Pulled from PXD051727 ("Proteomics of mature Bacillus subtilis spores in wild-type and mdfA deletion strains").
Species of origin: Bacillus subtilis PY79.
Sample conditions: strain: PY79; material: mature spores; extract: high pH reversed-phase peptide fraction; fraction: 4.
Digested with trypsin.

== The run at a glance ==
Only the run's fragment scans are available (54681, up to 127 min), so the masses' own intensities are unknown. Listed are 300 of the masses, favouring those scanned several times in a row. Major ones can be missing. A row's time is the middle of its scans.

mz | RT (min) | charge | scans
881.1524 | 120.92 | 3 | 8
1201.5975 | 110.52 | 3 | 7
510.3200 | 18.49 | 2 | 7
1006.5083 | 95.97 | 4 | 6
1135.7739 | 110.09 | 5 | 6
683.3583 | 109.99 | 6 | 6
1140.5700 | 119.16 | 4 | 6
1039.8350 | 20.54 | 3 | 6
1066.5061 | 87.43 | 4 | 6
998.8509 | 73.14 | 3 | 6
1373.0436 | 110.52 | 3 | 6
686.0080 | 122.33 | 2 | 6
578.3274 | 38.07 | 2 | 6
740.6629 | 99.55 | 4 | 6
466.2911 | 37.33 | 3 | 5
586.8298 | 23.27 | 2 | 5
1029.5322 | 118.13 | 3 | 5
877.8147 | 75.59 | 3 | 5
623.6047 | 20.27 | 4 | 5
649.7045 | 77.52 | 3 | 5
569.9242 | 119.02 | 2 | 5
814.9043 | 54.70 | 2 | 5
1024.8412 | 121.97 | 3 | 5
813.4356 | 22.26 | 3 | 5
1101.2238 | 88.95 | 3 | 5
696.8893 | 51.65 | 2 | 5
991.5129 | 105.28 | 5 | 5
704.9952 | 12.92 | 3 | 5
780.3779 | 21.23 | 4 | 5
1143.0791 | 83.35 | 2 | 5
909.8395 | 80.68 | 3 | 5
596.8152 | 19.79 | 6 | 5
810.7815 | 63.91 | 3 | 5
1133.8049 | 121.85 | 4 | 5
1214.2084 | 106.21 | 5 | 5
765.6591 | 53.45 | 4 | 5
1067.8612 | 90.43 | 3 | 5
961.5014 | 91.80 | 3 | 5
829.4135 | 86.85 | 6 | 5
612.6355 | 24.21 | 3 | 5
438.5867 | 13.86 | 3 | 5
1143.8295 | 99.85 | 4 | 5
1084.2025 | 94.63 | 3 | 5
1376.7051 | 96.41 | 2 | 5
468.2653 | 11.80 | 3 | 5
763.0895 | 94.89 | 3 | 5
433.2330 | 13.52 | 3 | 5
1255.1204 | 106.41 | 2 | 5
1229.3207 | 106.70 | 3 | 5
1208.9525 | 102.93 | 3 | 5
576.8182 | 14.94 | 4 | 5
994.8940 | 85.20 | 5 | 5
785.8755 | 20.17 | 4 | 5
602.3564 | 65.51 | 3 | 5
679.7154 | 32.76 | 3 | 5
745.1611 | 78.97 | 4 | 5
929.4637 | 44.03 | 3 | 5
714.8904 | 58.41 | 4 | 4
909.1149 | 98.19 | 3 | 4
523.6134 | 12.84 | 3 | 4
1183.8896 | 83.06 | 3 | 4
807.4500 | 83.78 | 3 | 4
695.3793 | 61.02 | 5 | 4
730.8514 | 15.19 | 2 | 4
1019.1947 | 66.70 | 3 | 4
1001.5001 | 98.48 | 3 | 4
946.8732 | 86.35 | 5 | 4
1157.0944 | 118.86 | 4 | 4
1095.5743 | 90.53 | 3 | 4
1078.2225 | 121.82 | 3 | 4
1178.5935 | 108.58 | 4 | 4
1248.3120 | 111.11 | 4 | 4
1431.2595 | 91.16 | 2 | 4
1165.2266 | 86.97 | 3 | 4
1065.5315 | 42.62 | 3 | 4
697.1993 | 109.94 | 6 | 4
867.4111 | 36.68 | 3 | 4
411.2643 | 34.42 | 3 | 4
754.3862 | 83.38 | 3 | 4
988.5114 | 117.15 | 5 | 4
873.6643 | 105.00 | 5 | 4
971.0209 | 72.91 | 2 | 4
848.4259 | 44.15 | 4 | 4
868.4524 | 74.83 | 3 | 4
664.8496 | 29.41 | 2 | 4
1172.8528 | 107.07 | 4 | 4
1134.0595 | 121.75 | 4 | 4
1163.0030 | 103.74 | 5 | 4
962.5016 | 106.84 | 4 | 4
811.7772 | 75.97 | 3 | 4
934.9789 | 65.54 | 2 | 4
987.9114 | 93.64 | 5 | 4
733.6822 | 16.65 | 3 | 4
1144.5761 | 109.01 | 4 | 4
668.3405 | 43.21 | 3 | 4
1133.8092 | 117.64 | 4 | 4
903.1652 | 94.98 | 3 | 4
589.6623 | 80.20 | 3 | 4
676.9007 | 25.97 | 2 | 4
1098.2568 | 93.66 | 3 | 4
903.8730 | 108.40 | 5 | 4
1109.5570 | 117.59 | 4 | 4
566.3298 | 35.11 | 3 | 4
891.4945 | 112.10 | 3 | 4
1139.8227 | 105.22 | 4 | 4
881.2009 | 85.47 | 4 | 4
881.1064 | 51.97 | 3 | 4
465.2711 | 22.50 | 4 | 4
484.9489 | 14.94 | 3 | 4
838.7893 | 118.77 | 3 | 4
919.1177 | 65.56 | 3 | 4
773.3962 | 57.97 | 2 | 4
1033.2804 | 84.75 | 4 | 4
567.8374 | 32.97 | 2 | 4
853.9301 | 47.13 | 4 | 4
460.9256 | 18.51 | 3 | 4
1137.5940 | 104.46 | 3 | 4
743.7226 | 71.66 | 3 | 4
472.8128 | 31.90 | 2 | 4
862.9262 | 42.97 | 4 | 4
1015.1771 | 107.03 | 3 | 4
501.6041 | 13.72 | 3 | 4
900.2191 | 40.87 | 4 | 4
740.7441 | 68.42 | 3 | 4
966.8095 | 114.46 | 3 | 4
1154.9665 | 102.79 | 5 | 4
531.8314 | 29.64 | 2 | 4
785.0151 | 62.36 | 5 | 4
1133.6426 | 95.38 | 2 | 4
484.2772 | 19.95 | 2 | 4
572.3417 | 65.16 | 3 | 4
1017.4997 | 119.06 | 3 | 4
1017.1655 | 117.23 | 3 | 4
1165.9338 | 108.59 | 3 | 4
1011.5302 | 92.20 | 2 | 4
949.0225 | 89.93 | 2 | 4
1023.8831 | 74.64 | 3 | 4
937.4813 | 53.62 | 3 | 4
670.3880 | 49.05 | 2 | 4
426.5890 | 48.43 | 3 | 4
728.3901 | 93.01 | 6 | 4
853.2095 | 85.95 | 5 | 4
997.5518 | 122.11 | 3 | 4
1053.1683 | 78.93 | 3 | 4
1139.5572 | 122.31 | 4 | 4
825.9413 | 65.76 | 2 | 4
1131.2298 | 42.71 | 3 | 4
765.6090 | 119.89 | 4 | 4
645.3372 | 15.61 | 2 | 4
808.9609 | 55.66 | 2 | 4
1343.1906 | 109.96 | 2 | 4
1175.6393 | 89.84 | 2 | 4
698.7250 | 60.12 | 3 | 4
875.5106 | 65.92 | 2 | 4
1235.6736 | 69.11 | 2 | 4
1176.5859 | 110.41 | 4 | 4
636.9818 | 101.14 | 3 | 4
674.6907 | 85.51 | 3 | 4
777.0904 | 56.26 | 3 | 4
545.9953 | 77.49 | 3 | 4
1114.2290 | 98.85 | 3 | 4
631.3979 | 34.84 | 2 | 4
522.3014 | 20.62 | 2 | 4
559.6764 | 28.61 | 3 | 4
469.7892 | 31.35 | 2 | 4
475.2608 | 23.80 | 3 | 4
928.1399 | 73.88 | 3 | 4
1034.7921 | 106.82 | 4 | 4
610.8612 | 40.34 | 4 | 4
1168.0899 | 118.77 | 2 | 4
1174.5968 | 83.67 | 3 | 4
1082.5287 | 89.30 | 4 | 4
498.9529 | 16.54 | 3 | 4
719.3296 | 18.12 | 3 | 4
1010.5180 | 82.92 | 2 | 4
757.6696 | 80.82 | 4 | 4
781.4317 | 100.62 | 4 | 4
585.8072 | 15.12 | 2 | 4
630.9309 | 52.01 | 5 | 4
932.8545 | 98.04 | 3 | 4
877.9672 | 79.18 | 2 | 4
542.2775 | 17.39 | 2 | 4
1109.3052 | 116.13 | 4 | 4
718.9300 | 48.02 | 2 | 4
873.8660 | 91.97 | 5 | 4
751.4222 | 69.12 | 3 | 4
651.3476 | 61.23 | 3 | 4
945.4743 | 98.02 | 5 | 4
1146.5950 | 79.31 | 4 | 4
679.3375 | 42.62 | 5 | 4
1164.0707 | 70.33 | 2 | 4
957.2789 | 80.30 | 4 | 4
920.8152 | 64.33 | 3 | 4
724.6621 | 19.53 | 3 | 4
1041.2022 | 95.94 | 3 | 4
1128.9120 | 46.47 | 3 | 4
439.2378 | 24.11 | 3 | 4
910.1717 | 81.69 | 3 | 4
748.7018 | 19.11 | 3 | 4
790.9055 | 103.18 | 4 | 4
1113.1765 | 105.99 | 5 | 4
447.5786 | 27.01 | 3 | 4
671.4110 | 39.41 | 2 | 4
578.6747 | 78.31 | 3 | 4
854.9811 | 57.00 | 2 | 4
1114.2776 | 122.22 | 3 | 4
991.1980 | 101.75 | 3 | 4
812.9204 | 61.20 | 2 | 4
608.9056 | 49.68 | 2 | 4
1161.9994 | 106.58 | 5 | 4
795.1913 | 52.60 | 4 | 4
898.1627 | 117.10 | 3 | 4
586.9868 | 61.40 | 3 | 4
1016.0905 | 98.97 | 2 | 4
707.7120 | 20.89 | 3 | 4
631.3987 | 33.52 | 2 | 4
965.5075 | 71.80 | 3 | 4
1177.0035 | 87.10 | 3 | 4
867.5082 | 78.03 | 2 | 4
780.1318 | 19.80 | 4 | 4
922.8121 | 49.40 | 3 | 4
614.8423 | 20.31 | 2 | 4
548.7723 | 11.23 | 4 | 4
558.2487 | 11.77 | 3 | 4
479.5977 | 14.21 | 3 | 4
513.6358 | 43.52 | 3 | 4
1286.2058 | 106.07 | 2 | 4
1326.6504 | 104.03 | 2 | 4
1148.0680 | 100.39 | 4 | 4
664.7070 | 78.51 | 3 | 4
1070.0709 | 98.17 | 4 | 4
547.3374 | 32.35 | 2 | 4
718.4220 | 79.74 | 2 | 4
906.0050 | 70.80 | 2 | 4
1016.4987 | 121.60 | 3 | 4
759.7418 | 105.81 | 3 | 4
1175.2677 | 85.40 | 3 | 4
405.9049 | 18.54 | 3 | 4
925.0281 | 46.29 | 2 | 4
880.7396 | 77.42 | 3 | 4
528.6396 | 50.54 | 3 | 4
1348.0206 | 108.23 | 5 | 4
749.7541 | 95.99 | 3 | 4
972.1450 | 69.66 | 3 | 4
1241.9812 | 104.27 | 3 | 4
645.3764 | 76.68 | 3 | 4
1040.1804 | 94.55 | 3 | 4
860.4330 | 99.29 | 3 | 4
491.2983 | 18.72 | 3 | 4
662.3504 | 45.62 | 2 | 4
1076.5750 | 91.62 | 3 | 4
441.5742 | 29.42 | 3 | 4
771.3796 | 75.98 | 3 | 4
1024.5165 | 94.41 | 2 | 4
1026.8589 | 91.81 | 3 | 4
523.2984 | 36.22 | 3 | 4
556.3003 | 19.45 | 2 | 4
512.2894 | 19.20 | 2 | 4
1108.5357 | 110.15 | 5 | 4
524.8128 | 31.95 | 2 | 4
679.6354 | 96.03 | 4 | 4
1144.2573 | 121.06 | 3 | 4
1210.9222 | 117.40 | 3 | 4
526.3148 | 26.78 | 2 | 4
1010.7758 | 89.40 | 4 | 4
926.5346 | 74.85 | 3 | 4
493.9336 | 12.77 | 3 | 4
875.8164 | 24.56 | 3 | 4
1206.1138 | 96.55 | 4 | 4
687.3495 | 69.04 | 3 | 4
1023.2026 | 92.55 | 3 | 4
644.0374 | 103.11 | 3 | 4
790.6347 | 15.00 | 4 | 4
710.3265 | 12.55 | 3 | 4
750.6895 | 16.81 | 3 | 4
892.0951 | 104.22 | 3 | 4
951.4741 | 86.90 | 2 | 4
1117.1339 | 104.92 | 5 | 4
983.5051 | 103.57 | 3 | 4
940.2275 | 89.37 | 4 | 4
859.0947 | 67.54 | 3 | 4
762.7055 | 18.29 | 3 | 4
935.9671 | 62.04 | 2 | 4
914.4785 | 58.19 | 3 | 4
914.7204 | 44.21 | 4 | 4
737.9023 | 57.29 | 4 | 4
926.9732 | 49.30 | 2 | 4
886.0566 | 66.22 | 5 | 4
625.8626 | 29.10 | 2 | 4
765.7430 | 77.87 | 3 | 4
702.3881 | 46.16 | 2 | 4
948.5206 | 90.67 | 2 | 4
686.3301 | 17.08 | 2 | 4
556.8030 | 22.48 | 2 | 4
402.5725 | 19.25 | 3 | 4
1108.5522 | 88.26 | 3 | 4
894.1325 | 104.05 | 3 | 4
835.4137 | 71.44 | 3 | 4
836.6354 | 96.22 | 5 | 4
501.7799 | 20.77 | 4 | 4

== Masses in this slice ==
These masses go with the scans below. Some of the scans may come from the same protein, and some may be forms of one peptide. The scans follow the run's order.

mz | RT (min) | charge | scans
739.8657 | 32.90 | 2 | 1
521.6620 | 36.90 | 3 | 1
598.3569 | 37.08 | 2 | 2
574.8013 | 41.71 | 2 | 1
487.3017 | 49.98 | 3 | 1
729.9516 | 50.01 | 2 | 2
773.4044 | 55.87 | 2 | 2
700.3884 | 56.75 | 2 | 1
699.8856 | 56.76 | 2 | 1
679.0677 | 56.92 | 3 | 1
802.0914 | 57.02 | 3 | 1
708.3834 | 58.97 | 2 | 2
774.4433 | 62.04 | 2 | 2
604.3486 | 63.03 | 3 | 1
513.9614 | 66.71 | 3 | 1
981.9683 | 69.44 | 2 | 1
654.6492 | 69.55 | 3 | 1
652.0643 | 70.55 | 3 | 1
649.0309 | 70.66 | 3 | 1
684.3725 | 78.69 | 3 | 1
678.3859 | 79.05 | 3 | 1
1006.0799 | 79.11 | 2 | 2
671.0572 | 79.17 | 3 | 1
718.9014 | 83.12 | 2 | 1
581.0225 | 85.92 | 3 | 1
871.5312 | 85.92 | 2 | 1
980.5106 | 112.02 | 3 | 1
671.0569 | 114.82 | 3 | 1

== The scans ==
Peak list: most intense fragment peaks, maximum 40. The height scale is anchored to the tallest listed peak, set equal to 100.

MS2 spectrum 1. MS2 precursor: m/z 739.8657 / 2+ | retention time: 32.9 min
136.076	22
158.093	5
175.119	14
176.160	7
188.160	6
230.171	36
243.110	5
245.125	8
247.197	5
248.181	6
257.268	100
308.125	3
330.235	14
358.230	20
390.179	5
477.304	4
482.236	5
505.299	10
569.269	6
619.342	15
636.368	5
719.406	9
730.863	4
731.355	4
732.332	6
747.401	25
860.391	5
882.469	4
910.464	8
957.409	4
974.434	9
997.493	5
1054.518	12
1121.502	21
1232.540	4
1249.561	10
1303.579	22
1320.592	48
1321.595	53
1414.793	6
Top candidate: [TMT6plex]-QFNQYSGYSR
ID confidence: confident, 99%
From: Protein CotJB (cotJB, Q45537)
Fragment assignments: whole tag 230.171, b4 747.401, imm Y 136.076, y9 1121.502, b1 358.230, b3 619.342, y1 175.119, a1 330.235, b7 1054.518, b2 505.299, a4 719.406, y8 974.434, b5 910.464, y2-NH3 245.125, y5 569.269, y6 732.332, y4 482.236, y7 860.391, b6 997.493, y1-NH3 158.093, internal NQ 243.110, internal FNQ 390.179, prec-NH3++ 731.355, a2 477.304, prec-H2O++ 730.863, a5 882.469, y8-NH3 957.409, internal YSG 308.125

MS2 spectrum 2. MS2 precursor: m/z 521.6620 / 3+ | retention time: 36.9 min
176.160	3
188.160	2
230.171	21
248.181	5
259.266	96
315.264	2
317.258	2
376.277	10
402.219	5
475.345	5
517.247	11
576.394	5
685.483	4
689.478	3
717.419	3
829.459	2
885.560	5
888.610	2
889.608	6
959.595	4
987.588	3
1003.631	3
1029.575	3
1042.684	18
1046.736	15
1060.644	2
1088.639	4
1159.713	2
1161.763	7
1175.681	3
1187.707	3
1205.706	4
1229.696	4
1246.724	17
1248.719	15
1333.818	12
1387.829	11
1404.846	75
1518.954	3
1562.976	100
Top candidate: [TMT6plex]-GDDK[TMT6plex]LTVK[TMT6plex]
ID confidence: probable, 90%
From: 33 kDa chaperonin (hslO, P37565)
Fragment assignments: prec 1562.976, whole tag 230.171, y5 1046.736, b3 517.247, y1 376.277, y6 1161.763, y3 576.394, y2 475.345, b2 402.219, b6 1088.639, a5 959.595, y4 689.478, b5 987.588, b7 1187.707, a7 1159.713, a6 1060.644

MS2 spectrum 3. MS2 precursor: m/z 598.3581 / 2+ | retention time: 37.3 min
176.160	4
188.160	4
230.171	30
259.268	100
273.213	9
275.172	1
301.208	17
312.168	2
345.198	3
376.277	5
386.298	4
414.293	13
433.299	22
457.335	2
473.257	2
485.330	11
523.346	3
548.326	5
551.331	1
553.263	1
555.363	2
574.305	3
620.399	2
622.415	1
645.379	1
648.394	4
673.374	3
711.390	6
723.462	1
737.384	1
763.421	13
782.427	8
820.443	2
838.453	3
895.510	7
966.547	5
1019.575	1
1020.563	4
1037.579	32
Top candidate: [TMT6plex]-ALAYDGK[TMT6plex]
ID confidence: confident, 99%
From: 33 kDa chaperonin (hslO, P37565)
Fragment assignments: whole tag 230.171, y2 433.299, b1 301.208, b2 414.293, b5 763.421, b3 485.330, a1 273.213, y5 782.427, y6 895.510, y4 711.390, y3 548.326, y1 376.277, a2 386.298, b4 648.394, b6 820.443, a3 457.335, a4 620.399

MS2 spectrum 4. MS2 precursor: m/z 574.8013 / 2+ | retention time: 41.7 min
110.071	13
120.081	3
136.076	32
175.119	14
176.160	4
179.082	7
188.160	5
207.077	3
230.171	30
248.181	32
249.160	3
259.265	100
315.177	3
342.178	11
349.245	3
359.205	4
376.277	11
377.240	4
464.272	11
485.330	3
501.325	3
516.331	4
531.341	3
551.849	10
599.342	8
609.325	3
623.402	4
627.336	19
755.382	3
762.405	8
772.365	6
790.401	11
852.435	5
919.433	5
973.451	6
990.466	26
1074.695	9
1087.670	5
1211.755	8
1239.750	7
Top candidate: [TMT6plex]-FSYYPSR
ID confidence: confident, 98%
From: Putative L-amino-acid oxidase YobN (yobN, O34363)
Fragment assignments: imm Y 136.076, whole tag 230.171, b3 627.336, y1 175.119, b4 790.401, b2 464.272, y3-NH3 342.178, a3 599.342, a4 762.405, y6 772.365, b1 377.240, y3 359.205, b3-H2O 609.325, a1 349.245, imm F 120.081

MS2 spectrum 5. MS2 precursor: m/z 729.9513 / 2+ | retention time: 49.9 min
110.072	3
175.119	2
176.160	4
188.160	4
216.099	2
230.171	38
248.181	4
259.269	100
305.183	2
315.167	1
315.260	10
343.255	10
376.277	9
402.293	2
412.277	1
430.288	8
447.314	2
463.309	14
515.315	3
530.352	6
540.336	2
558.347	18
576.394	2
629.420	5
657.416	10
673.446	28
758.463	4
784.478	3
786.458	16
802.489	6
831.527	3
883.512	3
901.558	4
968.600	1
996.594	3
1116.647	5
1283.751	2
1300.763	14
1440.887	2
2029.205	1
Top candidate: [TMT6plex]-LSQVEPISK[TMT6plex]
ID confidence: confident, 99%
From: 33 kDa chaperonin (hslO, P37565)
Fragment assignments: whole tag 230.171, y4 673.446, b3 558.347, b5 786.458, y2 463.309, b4 657.416, a1 315.260, b1 343.255, y1 376.277, b2 430.288, y5 802.489, a3 530.352, a4 629.420, y8 1116.647, a5 758.463, y6 901.558, y5-H2O 784.478, b6 883.512, b7 996.594, y7++ 515.315, b3-H2O 540.336, internal SQ 216.099, y3 576.394, a2 402.293, internal SQV 315.167, a7 968.600, b2-H2O 412.277

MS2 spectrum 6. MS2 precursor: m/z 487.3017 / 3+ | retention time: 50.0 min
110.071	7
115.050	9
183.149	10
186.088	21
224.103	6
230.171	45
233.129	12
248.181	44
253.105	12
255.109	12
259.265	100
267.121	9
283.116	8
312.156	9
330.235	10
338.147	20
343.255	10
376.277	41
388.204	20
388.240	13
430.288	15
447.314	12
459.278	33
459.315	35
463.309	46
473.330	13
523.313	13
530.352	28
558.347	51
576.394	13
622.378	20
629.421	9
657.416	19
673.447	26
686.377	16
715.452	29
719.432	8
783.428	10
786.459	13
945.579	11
Top candidate: [TMT6plex]-LSQVEPISK[TMT6plex] as its M+1 isotope
ID confidence: confident, 99%
From: 33 kDa chaperonin (hslO, P37565)
Fragment assignments: b3 558.347, y2 463.309, whole tag 230.171, y1 376.277, a3 530.352, y4 673.447, b4 657.416, b2 430.288, y3 576.394, b5 786.459, b1 343.255, a4 629.421

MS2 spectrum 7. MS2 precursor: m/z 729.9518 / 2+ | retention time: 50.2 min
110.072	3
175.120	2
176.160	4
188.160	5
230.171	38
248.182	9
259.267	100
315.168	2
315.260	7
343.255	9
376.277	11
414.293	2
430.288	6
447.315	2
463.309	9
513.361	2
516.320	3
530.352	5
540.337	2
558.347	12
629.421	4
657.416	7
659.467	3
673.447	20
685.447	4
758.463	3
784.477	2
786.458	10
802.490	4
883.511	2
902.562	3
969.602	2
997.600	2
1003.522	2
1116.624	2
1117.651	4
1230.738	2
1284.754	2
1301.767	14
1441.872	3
Same precursor as scan 5 and at about the same time. The peaks in common include scan 5's b3, b4, b5, b6, y1, y2, y4 and y5.
Top candidate: [TMT6plex]-LSQVEPISK[TMT6plex]
ID confidence: confident, 99%
From: 33 kDa chaperonin (hslO, P37565)
Fragment assignments: whole tag 230.171, y4 673.447, b3 558.347, y1 376.277, b5 786.458, b1 343.255, y2 463.309, b4 657.416, a1 315.260, b2 430.288, a3 530.352, y5 802.490, a4 629.421, a5 758.463, b3-H2O 540.337, b6 883.511, y5-H2O 784.477, internal SQV 315.168

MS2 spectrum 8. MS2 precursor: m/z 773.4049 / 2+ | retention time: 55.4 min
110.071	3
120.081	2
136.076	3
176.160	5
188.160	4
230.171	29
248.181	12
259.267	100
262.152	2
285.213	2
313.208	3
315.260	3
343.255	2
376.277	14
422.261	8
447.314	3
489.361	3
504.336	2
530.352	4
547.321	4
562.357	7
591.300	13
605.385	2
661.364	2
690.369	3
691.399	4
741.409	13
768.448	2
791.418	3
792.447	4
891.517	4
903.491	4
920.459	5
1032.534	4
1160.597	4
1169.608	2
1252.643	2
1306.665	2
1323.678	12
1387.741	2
Top candidate: [TMT6plex]-M[Oxidation]YDVTEWK[TMT6plex]
ID confidence: probable, 90%
From: Heptaprenylglyceryl phosphate synthase (pcrB, O34790)
Fragment assignments: whole tag 230.171, y1 376.277, b3-CH4SO 591.300, prec-CH4SO++ 741.409, y2 562.357, b6-CH4SO 920.459, y3 691.399, y5 891.517, y4 792.447, b4-CH4SO 690.369, imm Y 136.076, b5-CH4SO 791.418, y7 1169.608

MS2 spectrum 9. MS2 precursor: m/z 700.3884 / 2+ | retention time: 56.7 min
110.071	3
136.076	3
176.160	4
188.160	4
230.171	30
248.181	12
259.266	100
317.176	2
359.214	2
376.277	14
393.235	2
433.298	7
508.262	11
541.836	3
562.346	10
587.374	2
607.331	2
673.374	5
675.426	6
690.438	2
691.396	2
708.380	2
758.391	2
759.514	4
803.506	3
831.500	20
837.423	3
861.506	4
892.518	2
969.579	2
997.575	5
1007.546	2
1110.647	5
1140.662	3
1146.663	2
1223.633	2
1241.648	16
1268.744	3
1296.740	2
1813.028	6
Top candidate: [TMT6plex]-YDVTEWK[TMT6plex] as its M+1 isotope
ID confidence: likely, 80%
From: Heptaprenylglyceryl phosphate synthase (pcrB, O34790), if the peptide is right
Fragment assignments: whole tag 230.171, y1 376.277, b2 508.262, b5 837.423, imm Y 136.076, b3 607.331, y3 691.396, b4 708.380, b1 393.235

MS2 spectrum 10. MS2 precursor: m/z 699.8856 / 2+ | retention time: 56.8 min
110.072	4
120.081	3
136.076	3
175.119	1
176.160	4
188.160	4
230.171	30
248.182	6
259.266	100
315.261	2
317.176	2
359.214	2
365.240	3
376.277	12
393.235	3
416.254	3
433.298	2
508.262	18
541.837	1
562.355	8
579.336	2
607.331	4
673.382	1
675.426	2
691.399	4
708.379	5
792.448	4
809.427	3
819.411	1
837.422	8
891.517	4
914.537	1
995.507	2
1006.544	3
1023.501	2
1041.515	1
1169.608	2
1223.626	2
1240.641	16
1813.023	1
Against scan 8, this peptide measures about 147.04 Da lighter. Shared peaks include scan 8's y1, y2, y3, y4 and y5.
Top candidate: [TMT6plex]-YDVTEWK[TMT6plex]
ID confidence: confident, 99%
From: Heptaprenylglyceryl phosphate synthase (pcrB, O34790)
Fragment assignments: whole tag 230.171, b2 508.262, y1 376.277, b5 837.422, y2 562.355, b4 708.379, b3 607.331, y5 891.517, y4 792.448, y3 691.399, b1 393.235, y6 1006.544, a1 365.240, a5 809.427, imm Y 136.076, b6 1023.501, a3 579.336, a6 995.507, b5-H2O 819.411

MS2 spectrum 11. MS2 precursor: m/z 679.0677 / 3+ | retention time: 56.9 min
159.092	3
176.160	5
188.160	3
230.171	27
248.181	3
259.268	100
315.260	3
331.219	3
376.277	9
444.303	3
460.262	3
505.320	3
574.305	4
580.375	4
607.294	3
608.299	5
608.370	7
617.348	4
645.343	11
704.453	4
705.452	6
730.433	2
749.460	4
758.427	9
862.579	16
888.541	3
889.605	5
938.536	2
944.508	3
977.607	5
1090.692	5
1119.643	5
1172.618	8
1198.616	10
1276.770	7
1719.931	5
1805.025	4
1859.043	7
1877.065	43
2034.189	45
Top candidate: [TMT6plex]-TEGGAIWLDK[TMT6plex]EK[TMT6plex] as its M+1 isotope
ID confidence: confident, 99%
From: Tyrosine--tRNA ligase 1 (tyrS1, P22326)
Fragment assignments: prec 2034.189, whole tag 230.171, y3 862.579, b5 645.343, b6 758.427, y1 376.277, b9 1172.618, y6 1276.770, y5 1090.692, y4 977.607, a5 617.348, b4 574.305, b7 944.508, imm W 159.092, b2 460.262, y2 505.320, b1 331.219, a6 730.433

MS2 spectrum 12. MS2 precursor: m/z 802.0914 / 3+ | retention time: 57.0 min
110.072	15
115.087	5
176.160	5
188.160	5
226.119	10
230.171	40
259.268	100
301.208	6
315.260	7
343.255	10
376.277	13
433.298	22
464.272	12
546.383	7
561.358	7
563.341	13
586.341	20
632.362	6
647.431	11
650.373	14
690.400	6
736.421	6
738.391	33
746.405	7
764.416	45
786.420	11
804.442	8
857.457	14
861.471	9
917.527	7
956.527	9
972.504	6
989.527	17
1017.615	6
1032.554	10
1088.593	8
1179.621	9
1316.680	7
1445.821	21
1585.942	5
Top candidate: [TMT6plex]-AYVSNPQVHFDLNEQGK[TMT6plex]
ID confidence: confident, 99%
From: 33 kDa chaperonin (hslO, P37565)
Fragment assignments: b5 764.416, whole tag 230.171, y2 433.298, b7 989.527, imm H 110.072, b4 650.373, y1 376.277, b3 563.341, b2 464.272, internal PQ 226.119, y7 1032.554, y8 1179.621, b6 861.471, b8 1088.593, y5 804.442, y9 1316.680, y3 561.358, y6 917.527, b5-H2O 746.405, b4-H2O 632.362, b7-NH3 972.504, y4 690.400, a5 736.421, b1 301.208
Further peaks fit a co-eluting peptide: [TMT6plex]-LQDAEAVTIGK[TMT6plex] (2+), giving y3 546.383, b3 586.341, y4 647.431, b5 786.420, b6 857.457, b7 956.527, y8 1017.615

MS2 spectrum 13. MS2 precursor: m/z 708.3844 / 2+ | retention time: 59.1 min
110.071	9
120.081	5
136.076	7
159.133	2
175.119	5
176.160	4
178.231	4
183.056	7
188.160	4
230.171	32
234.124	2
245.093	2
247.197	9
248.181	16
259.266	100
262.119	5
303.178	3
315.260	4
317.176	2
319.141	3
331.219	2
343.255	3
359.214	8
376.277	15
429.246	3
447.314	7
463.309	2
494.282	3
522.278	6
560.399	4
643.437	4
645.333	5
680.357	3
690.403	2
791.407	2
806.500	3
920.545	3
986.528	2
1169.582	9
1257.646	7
Top candidate: NFGINYM[Oxidation]LAK[TMT6plex]
ID confidence: likely, 70%
From: Tyrosine--tRNA ligase 1 (tyrS1, P22326), if the peptide is right
Fragment assignments: whole tag 230.171, y1 376.277, imm Y 136.076, y2 447.314, imm F 120.081, b2 262.119, y4-CH4SO 643.437, y3 560.399, b3 319.141, y6-CH4SO 920.545, y5-CH4SO 806.500, a2 234.124, y4-NH3 690.403, b2-NH3 245.093

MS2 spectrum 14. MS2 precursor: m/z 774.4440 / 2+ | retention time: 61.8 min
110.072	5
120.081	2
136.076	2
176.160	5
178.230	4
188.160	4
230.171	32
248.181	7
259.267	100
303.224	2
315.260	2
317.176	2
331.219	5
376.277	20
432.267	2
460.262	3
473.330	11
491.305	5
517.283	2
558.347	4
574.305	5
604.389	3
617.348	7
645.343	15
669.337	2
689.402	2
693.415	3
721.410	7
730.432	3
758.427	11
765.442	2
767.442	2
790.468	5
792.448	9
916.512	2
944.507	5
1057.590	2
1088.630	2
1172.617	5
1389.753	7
Top candidate: [TMT6plex]-TEGGAIWLDK[TMT6plex]
ID confidence: confident, 99%
From: Tyrosine--tRNA ligase 1 (tyrS1, P22326)
Fragment assignments: whole tag 230.171, y1 376.277, b5 645.343, b6 758.427, a5 617.348, y4 790.468, b4 574.305, b1 331.219, b9 1172.617, y2 491.305, b7 944.507, y3 604.389, b2 460.262, a6 730.432, b8 1057.590, a1 303.224, a7 916.512, a2 432.267, y8 1088.630, b3 517.283, prec-H2O++ 765.442

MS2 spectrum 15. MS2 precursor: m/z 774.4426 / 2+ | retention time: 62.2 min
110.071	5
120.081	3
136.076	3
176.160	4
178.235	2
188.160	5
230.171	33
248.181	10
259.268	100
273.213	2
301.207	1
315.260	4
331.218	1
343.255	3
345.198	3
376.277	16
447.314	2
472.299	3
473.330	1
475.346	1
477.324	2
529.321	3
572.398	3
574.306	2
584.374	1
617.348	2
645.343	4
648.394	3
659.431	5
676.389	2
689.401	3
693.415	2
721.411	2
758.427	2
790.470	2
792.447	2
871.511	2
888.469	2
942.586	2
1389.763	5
Top candidate: [TMT6plex]-IEGFPDSPVK[TMT6plex] as its M+1 isotope
ID confidence: probable, 90%
Fragment assignments: whole tag 230.171, y1 376.277, y4 659.431, a1 315.260, a4 648.394, imm F 120.081, b2 472.299, b3 529.321, y3 572.398, b1 343.255, y6 871.511, b6 888.469, b4 676.389, y2 475.346

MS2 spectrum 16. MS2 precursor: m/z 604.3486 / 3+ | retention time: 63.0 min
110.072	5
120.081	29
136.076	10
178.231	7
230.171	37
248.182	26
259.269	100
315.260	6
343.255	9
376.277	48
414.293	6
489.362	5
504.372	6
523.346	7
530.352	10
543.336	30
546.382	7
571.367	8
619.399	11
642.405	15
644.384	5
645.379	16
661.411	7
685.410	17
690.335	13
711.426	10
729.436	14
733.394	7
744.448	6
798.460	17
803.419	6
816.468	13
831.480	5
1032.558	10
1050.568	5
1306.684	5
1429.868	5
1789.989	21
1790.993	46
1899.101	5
Top candidate: [TMT6plex]-TPM[Oxidation]DIIYAN[Deamidated]GIK[TMT6plex]
ID confidence: likely, 65%
Lower-ranked matches: [TMT6plex]-TPM[Oxidation]DIIYANGIK[TMT6plex] as its M+1 isotope (unlikely, 10%)
Either deamidation, or the instrument picked a heavier isotope.
From: Putative L-amino-acid oxidase YobN (yobN, O34363), if the peptide is right
Fragment assignments, taking the likeliest candidate: y1 376.277, whole tag 230.171, b4 690.335, imm Y 136.076, y4 661.411, y3 546.382, b5 803.419, y4-NH3 644.384, y2 489.362

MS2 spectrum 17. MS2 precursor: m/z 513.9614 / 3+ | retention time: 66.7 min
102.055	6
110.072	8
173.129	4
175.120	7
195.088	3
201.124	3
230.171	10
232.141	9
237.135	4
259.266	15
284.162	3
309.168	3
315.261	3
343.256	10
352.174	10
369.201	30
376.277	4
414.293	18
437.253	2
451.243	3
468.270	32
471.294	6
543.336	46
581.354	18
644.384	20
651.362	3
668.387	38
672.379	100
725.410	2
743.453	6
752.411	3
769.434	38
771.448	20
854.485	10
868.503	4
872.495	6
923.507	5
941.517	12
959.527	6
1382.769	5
Top candidate: [TMT6plex]-LAEEVTSLVHGR
ID confidence: confident, 99%
From: Tyrosine--tRNA ligase 1 (tyrS1, P22326)
Fragment assignments: b4 672.379, b3 543.336, y7 769.434, y6 668.387, y4 468.270, y3 369.201, a4 644.384, b5 771.448, b2 414.293, y5 581.354, b7-H2O 941.517, b6-H2O 854.485, whole tag 230.171, b1 343.256, y3-NH3 352.174, y2 232.141, imm H 110.072, y1 175.120, imm E 102.055, a5 743.453, b6 872.495, b7 959.527, internal VH 237.135, y8 868.503, internal VT-CO 173.129, a1 315.261, internal VT 201.124, y4-NH3 451.243, y7-NH3 752.411, y6-NH3 651.362, internal HG 195.088, internal SLVH 437.253

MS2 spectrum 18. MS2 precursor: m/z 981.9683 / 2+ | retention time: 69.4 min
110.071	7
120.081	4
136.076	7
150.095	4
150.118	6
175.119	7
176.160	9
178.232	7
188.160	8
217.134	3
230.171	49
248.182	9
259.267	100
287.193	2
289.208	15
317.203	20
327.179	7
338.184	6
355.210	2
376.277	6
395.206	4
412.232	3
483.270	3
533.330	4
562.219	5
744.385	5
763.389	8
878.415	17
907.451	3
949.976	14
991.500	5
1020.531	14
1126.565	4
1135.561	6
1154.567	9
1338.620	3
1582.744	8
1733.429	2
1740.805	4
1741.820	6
Top candidate: [TMT6plex]-SPFSDDLYFNAGPM[Oxidation]R as its M+1 isotope
ID confidence: probable, 85%
From: Putative L-amino-acid oxidase YobN (yobN, O34363)
Fragment assignments: whole tag 230.171, b1 317.203, b6 878.415, a1 289.208, y9-CH4SO 1020.531, b8 1154.567, b5 763.389, imm Y 136.076, y1 175.119, y10-CH4SO 1135.561, internal PFSDD 562.219, y7-CH4SO 744.385, b7 991.500, imm F 120.081, a3 533.330, a8 1126.565, y8-CH4SO 907.451, y4-CH4SO 412.232, y5-CH4SO 483.270, y3-CH4SO 355.210

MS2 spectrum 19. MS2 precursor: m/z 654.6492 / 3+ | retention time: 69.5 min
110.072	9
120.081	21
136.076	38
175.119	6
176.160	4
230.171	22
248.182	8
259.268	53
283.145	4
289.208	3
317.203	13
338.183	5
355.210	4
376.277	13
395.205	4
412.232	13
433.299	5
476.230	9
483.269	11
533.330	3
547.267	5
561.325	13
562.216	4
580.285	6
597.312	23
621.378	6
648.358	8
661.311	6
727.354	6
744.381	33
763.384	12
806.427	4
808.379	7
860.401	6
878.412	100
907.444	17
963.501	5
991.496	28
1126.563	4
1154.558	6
Top candidate: [TMT6plex]-SPFSDDLYFNAGPM[Oxidation]R
ID confidence: confident, 99%
From: Putative L-amino-acid oxidase YobN (yobN, O34363)
Fragment assignments: b6 878.412, imm Y 136.076, y7-CH4SO 744.381, b7 991.496, y6-CH4SO 597.312, whole tag 230.171, imm F 120.081, y8-CH4SO 907.444, b3 561.325, b1 317.203, y4-CH4SO 412.232, b5 763.384, y5-CH4SO 483.269, y4 476.230, b4 648.358, y7 808.379, y6 661.311, b8 1154.558, y1 175.119, b6-H2O 860.401, y5 547.267, a7 963.501, y3-CH4SO 355.210, a8 1126.563, internal PFSDD 562.216, a3 533.330, a1 289.208

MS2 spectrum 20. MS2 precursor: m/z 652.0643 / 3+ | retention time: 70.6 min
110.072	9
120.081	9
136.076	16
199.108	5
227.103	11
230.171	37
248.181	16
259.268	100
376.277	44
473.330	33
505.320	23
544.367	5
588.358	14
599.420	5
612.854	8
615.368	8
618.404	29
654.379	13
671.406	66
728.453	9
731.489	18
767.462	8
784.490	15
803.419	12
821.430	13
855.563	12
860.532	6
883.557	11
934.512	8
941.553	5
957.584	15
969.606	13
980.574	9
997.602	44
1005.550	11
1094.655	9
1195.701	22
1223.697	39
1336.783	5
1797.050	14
Top candidate: [TMT6plex]-GRIDLVNPEILEK[TMT6plex]
ID confidence: confident, 99%
From: Peptide deformylase 1 (defA, P94462)
Fragment assignments: b4 671.406, b7 997.602, y1 376.277, b9 1223.697, whole tag 230.171, y3 618.404, y2 505.320, a9 1195.701, y4 731.489, b5 784.490, y6 957.584, a7 969.606, b4-NH3 654.379, a6 855.563, internal PE 227.103, b6 883.557, b7-NH3 980.574, b8 1094.655, b5-NH3 767.462, y5 860.532, internal PE-CO 199.108, b10 1336.783
Further peaks fit a co-eluting peptide: [TMT6plex]-LM[Oxidation]TETLALEYAPK[TMT6plex] (3+), giving y2 473.330, y3 544.367, b5 821.430, b6 934.512, b7 1005.550

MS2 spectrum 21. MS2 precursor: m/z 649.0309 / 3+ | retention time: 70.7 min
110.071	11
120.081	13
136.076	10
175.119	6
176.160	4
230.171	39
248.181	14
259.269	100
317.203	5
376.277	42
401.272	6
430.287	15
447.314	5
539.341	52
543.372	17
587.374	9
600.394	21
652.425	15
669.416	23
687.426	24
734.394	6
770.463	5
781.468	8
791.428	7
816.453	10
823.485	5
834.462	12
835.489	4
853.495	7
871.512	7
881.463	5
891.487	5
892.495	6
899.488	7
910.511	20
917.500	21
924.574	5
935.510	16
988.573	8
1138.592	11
Top candidate: [TMT6plex]-SILGSM[Oxidation]TVEEIYK[TMT6plex] as its M+1 isotope
ID confidence: confident, 99%
From: Flotillin-like protein FloT (floT, O32076)
Fragment assignments: y2 539.341, y1 376.277, whole tag 230.171, b5 687.426, b5-H2O 669.416, b7-H2O 917.500, b4 600.394, y5 910.511, b3 543.372, b7 935.510, y3 652.425, b2 430.287, b6 834.462, imm Y 136.076, b6-H2O 816.453, y4 781.468, b7-CH4SO 871.512, y5-H2O 892.495, b6-CH4SO 770.463, b1 317.203

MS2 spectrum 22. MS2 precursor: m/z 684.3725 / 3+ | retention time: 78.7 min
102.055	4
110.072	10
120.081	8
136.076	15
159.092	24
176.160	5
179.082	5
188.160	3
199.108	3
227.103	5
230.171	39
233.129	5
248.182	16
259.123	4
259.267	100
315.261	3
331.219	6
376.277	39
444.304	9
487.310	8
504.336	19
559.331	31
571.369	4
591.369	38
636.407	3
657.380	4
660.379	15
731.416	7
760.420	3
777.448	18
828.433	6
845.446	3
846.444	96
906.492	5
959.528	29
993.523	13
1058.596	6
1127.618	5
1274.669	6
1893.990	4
Top candidate: [TMT6plex]-TLN[Deamidated]TADIVSEWSQK[TMT6plex]
ID confidence: confident, 99%
From: Tyrosine--tRNA ligase 1 (tyrS1, P22326)
Fragment assignments: b6 846.444, whole tag 230.171, y1 376.277, y3 591.369, b3 559.331, b7 959.528, imm W 159.092, y2 504.336, y4 777.448, b4 660.379, y6 993.523, b2 444.304, y2-NH3 487.310, b5 731.416, b1 331.219, b10 1274.669, b6-H2O 828.433, b8 1058.596, y5 906.492, b9-H2O 1127.618, imm E 102.055, y4-NH3 760.420

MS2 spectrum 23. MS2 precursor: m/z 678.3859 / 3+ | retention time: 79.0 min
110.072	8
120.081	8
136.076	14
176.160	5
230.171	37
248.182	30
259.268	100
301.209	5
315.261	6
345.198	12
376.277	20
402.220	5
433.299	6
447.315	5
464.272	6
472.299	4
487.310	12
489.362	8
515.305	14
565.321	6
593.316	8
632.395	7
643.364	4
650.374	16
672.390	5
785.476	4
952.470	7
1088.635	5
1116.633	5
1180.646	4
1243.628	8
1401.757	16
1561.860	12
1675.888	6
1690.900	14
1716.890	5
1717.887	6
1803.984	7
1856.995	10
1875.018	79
Top candidate: [TMT6plex]-IEGGGPIGAIVADANAK[TMT6plex], carrying a sodium ion in place of a proton (+21.982 Da) at an undetermined site
ID confidence: possible, 40%
From: 33 kDa chaperonin (hslO, P37565), if the peptide is right
Fragment assignments: whole tag 230.171, y1 376.277, b13 1401.757, y16 1690.900, y15 1561.860, y4 632.395, a1 315.261, y2 447.315, prec-H2O+++ 672.390, b2 472.299, b5 643.364, y10 1180.646

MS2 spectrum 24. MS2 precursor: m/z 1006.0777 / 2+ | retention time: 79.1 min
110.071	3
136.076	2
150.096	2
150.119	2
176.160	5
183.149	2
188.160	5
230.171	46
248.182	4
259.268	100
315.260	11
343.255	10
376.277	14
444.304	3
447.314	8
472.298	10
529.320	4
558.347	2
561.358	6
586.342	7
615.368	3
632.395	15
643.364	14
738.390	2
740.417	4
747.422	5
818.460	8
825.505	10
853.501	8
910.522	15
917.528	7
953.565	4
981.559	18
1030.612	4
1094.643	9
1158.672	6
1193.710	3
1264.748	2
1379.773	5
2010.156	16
Top candidate: [TMT6plex]-IEGGGPIGAIVADANAK[TMT6plex]
ID confidence: probable, 90%
From: 33 kDa chaperonin (hslO, P37565)
Fragment assignments: whole tag 230.171, b9 981.559, b8 910.522, y4 632.395, b5 643.364, y1 376.277, a1 315.260, b2 472.298, a7 825.505, b1 343.255, b10 1094.643, b7 853.501, y6 818.460, y2 447.314, b4 586.342, y7 917.528, y10 1158.672, y3 561.358, b13 1379.773, y5 747.422, b6 740.417, a9 953.565, b3 529.320, y8 1030.612, a2 444.304, b11 1193.710, y4-NH3 615.368, a4 558.347, b12 1264.748

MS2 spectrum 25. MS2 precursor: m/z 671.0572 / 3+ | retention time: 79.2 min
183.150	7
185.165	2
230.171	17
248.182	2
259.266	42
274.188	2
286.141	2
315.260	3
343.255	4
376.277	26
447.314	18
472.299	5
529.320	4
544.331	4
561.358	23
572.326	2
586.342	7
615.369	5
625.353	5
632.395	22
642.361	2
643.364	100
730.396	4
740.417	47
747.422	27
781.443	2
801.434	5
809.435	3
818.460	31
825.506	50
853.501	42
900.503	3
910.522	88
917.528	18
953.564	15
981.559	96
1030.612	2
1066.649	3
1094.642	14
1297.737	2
Same neutral mass as scan 24, at another charge and at about the same time. Recurring here: that scan's y1, y2, y3, y4, y5, y6, y7 and y8.
Top candidate: [TMT6plex]-IEGGGPIGAIVADANAK[TMT6plex]
ID confidence: confident, 99%
From: 33 kDa chaperonin (hslO, P37565)
Fragment assignments: b5 643.364, b9 981.559, b8 910.522, a7 825.506, b6 740.417, b7 853.501, y6 818.460, y5 747.422, y1 376.277, y3 561.358, y4 632.395, y7 917.528, y2 447.314, whole tag 230.171, a9 953.564, b10 1094.642, b4 586.342, b5-H2O 625.353, b2 472.299, y4-NH3 615.369, y6-NH3 801.434, y3-NH3 544.331, b1 343.255, y5-NH3 730.396, b3 529.320, y7-NH3 900.503, a10 1066.649, a1 315.260, y8 1030.612, internal VAD 286.141

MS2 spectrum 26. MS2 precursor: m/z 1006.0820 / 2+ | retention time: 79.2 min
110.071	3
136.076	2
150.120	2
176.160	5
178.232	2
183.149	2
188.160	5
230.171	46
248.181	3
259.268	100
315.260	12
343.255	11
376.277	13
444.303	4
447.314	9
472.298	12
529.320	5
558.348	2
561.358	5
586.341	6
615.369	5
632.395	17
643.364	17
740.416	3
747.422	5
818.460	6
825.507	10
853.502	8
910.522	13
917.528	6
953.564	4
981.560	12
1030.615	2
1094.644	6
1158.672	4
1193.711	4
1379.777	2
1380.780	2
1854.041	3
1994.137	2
The same neutral mass as scan 25, at another charge and at about the same time. The peaks in common include that scan's y1, y2, y3, y4, y5, y6, y7 and y8.
Top candidate: [TMT6plex]-IEGGGPIGAIVADANAK[TMT6plex]
ID confidence: confident, 99%
From: 33 kDa chaperonin (hslO, P37565)
Fragment assignments: whole tag 230.171, b5 643.364, y4 632.395, y1 376.277, b8 910.522, b9 981.560, a1 315.260, b2 472.298, b1 343.255, a7 825.507, y2 447.314, b7 853.502, y6 818.460, b4 586.341, b10 1094.644, y7 917.528, y3 561.358, y4-NH3 615.369, b3 529.320, y5 747.422, y10 1158.672, a2 444.303, a9 953.564, b11 1193.711, b6 740.416, b13 iso1 1380.780, a4 558.348, y8 1030.615, b13 1379.777

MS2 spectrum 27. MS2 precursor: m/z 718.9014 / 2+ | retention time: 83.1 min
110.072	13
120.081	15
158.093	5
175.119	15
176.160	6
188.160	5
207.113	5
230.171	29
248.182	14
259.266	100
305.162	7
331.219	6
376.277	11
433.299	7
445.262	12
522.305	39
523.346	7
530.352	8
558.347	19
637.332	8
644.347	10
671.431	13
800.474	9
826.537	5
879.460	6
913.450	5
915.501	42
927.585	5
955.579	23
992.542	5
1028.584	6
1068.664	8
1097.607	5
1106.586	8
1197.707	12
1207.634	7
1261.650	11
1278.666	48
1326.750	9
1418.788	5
Top candidate: [TMT6plex]-TNLLEDLSFR
ID confidence: confident, 99%
From: Tyrosine--tRNA ligase 1 (tyrS1, P22326)
Fragment assignments: b6 915.501, y4 522.305, whole tag 230.171, b3 558.347, imm F 120.081, y1 175.119, b4 671.431, b2 445.262, b5 800.474, y9 1106.586, a3 530.352, y5 637.332, y2-NH3 305.162, b1 331.219, y7 879.460, b7 1028.584, b8-H2O 1097.607, y8 992.542, y1-NH3 158.093

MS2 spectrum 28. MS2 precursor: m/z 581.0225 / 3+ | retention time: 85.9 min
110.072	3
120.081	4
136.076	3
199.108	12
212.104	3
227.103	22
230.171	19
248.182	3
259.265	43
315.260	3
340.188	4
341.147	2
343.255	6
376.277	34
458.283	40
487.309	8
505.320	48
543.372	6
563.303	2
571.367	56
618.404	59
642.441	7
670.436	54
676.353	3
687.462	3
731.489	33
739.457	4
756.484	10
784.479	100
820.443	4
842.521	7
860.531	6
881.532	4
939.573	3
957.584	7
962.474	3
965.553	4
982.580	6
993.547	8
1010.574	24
Compared with scan 20, this peptide measures about 213.13 Da lighter. Shared peaks include scan 20's y1, y2, y3, y4, y5 and y6. Shifted by that mass: that scan's b4 to 458.283 (b2 here), b5 to 571.367 (b3 here), b6 to 670.436 (b4 here), b7 to 784.479 (b5 here), b8 to 881.532 (b6 here).
Top candidate: [TMT6plex]-IDLVNPEILEK[TMT6plex]
ID confidence: confident, 99%
From: Peptide deformylase 1 (defA, P94462)
Fragment assignments: b5 784.479, y3 618.404, b3 571.367, b4 670.436, y2 505.320, b2 458.283, y1 376.277, y4 731.489, b7 1010.574, internal PE 227.103, whole tag 230.171, internal PE-CO 199.108, a5 756.484, b7-NH3 993.547, y2-H2O 487.309, a4 642.441, y5-H2O 842.521, y6 957.584, y5 860.531, a7 982.580, b1 343.255, a3 543.372, b6 881.532, internal PEI 340.188, a1 315.260, y6-H2O 939.573, internal NP 212.104, internal NPE 341.147

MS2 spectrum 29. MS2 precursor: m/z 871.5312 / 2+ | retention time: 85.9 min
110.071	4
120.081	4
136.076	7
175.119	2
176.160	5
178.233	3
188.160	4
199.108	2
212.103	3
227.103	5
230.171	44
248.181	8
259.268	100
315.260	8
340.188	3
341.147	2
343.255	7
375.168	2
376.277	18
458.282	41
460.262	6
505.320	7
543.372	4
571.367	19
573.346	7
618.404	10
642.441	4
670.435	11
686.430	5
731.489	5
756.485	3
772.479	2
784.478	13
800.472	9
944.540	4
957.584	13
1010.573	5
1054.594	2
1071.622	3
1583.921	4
Top candidate: [TMT6plex]-IDLVNPEILEK[TMT6plex] as its M+1 isotope
ID confidence: confident, 99%
From: Peptide deformylase 1 (defA, P94462)
Fragment assignments: whole tag 230.171, b2 458.282, b3 571.367, y1 376.277, y6 957.584, b5 784.478, b4 670.435, y3 618.404, a1 315.260, y2 505.320, b1 343.255, b7 1010.573, y4 731.489, internal PE 227.103, a3 543.372, a4 642.441, internal NP 212.103, internal PEI 340.188, y7 1071.622, a5 756.485, y7-NH3 1054.594, internal NPE 341.147, internal PE-CO 199.108

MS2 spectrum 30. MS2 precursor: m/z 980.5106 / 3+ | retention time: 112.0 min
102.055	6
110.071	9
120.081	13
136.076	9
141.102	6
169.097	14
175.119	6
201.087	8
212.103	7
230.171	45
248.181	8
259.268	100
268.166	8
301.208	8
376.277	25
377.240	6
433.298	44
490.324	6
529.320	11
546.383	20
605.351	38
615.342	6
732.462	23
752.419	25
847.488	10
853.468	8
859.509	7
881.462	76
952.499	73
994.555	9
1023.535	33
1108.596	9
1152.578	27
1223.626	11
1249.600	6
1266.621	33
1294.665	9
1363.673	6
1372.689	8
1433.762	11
Top candidate: [TMT6plex]-FLDFEAAENPAVIANNFDWIGK[TMT6plex]
ID confidence: probable, 90%
From: Tyrosine--tRNA ligase 1 (tyrS1, P22326)
Fragment assignments: b5 881.462, b6 952.499, whole tag 230.171, y2 433.298, b3 605.351, b9 1266.621, b7 1023.535, b8 1152.578, y1 376.277, b4 752.419, y4 732.462, y3 546.383, internal PA 169.097, imm F 120.081, y5 847.488, y7 1108.596, y6 994.555, a5 853.468, internal EA 201.087, internal PAV 268.166, internal NP 212.103, b1 377.240, internal PA-CO 141.102, b10 1363.673, b2 490.324, imm E 102.055, b9-NH3 1249.600

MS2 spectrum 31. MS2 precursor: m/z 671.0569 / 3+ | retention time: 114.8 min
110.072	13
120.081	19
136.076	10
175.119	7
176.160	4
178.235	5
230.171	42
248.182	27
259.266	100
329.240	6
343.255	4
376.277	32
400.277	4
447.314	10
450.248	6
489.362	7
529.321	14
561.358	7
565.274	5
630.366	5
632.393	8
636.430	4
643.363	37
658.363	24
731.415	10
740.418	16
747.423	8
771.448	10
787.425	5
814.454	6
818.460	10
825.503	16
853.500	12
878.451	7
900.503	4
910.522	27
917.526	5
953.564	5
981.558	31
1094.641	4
Same neutral mass as scan 26, in a different charge state, but 36 min later. The peaks in common include that scan's b10, y1, y2, y3, y4, y5, y6 and y7.
Top candidate: [TMT6plex]-IEGGGPIGAIVADANAK[TMT6plex]
ID confidence: confident, 98%
From: 33 kDa chaperonin (hslO, P37565)
Fragment assignments: whole tag 230.171, b5 643.363, y1 376.277, b9 981.558, b8 910.522, b6 740.418, a7 825.503, b3 529.321, b7 853.500, y2 447.314, y6 818.460, y4 632.393, y5 747.423, y3 561.358, a9 953.564, y7 917.526, b1 343.255, y7-NH3 900.503, b10 1094.641

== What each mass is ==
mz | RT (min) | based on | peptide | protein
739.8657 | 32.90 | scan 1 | [TMT6plex]-QFNQYSGYSR | cotJB
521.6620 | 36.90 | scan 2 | [TMT6plex]-GDDK[TMT6plex]LTVK[TMT6plex] | hslO
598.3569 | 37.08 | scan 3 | [TMT6plex]-ALAYDGK[TMT6plex] | hslO
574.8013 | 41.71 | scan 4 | [TMT6plex]-FSYYPSR | yobN
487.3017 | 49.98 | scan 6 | [TMT6plex]-LSQVEPISK[TMT6plex] as its M+1 isotope | hslO
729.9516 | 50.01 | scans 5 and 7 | [TMT6plex]-LSQVEPISK[TMT6plex] | hslO
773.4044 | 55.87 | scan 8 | [TMT6plex]-M[Oxidation]YDVTEWK[TMT6plex] | pcrB
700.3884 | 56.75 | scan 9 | [TMT6plex]-YDVTEWK[TMT6plex] as its M+1 isotope (uncertain) | pcrB, if the peptide is right
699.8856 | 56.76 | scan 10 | [TMT6plex]-YDVTEWK[TMT6plex] | pcrB
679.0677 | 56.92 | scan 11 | [TMT6plex]-TEGGAIWLDK[TMT6plex]EK[TMT6plex] as its M+1 isotope | tyrS1
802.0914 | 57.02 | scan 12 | [TMT6plex]-AYVSNPQVHFDLNEQGK[TMT6plex] | hslO
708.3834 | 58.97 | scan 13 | NFGINYM[Oxidation]LAK[TMT6plex] (uncertain) | tyrS1, if the peptide is right
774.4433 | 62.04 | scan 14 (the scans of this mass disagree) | [TMT6plex]-TEGGAIWLDK[TMT6plex] | tyrS1
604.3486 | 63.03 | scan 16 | [TMT6plex]-TPM[Oxidation]DIIYAN[Deamidated]GIK[TMT6plex] (uncertain) | yobN, if the peptide is right
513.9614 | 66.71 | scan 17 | [TMT6plex]-LAEEVTSLVHGR | tyrS1
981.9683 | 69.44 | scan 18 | [TMT6plex]-SPFSDDLYFNAGPM[Oxidation]R as its M+1 isotope | yobN
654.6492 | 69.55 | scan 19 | [TMT6plex]-SPFSDDLYFNAGPM[Oxidation]R | yobN
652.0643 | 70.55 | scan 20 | [TMT6plex]-GRIDLVNPEILEK[TMT6plex] | defA
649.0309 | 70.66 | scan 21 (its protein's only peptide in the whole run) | [TMT6plex]-SILGSM[Oxidation]TVEEIYK[TMT6plex] as its M+1 isotope | floT (rests on one peptide)
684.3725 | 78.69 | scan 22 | [TMT6plex]-TLN[Deamidated]TADIVSEWSQK[TMT6plex] | tyrS1
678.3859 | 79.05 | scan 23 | [TMT6plex]-IEGGGPIGAIVADANAK[TMT6plex] + a sodium ion in place of a proton (+21.982 Da) (site open) (only a guess) | hslO, if the peptide is right
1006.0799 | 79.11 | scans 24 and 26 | [TMT6plex]-IEGGGPIGAIVADANAK[TMT6plex] | hslO
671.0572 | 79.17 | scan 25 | [TMT6plex]-IEGGGPIGAIVADANAK[TMT6plex] | hslO
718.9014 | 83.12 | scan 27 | [TMT6plex]-TNLLEDLSFR | tyrS1
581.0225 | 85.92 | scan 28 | [TMT6plex]-IDLVNPEILEK[TMT6plex] | defA
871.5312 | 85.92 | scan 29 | [TMT6plex]-IDLVNPEILEK[TMT6plex] as its M+1 isotope | defA
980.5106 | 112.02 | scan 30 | [TMT6plex]-FLDFEAAENPAVIANNFDWIGK[TMT6plex] | tyrS1
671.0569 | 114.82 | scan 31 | [TMT6plex]-IEGGGPIGAIVADANAK[TMT6plex] | hslO

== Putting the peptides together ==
- Scans 2, 3, 5, 6, 7, 12, 24, 25, 26 and 31: 5 peptides of 33 kDa chaperonin (hslO, P37565). These scans cover residues 7-13, 58-82, 87-103 and 195-203 of its 291 residues. Scan 23 may belong here too.
- Scans 4, 18 and 19: 2 peptides of Putative L-amino-acid oxidase YobN (yobN, O34363). These scans cover residues 67-81 and 349-355 of its 478 residues. Scan 16 may belong here too.
- Scans 8 and 10: 2 peptides of Heptaprenylglyceryl phosphate synthase (pcrB, O34790). These scans cover residues 1-8 of its 228 residues. Scan 9 may belong here too.
- Scans 11, 14, 17, 22, 27 and 30: 6 peptides of Tyrosine--tRNA ligase 1 (tyrS1, P22326). These scans cover residues 2-11, 88-101, 109-130, 236-247 and 300-311 of its 422 residues. Scan 13 may belong here too.
- Scans 20, 28 and 29: 2 peptides of Peptide deformylase 1 (defA, P94462). These scans cover residues 68-80 of its 160 residues.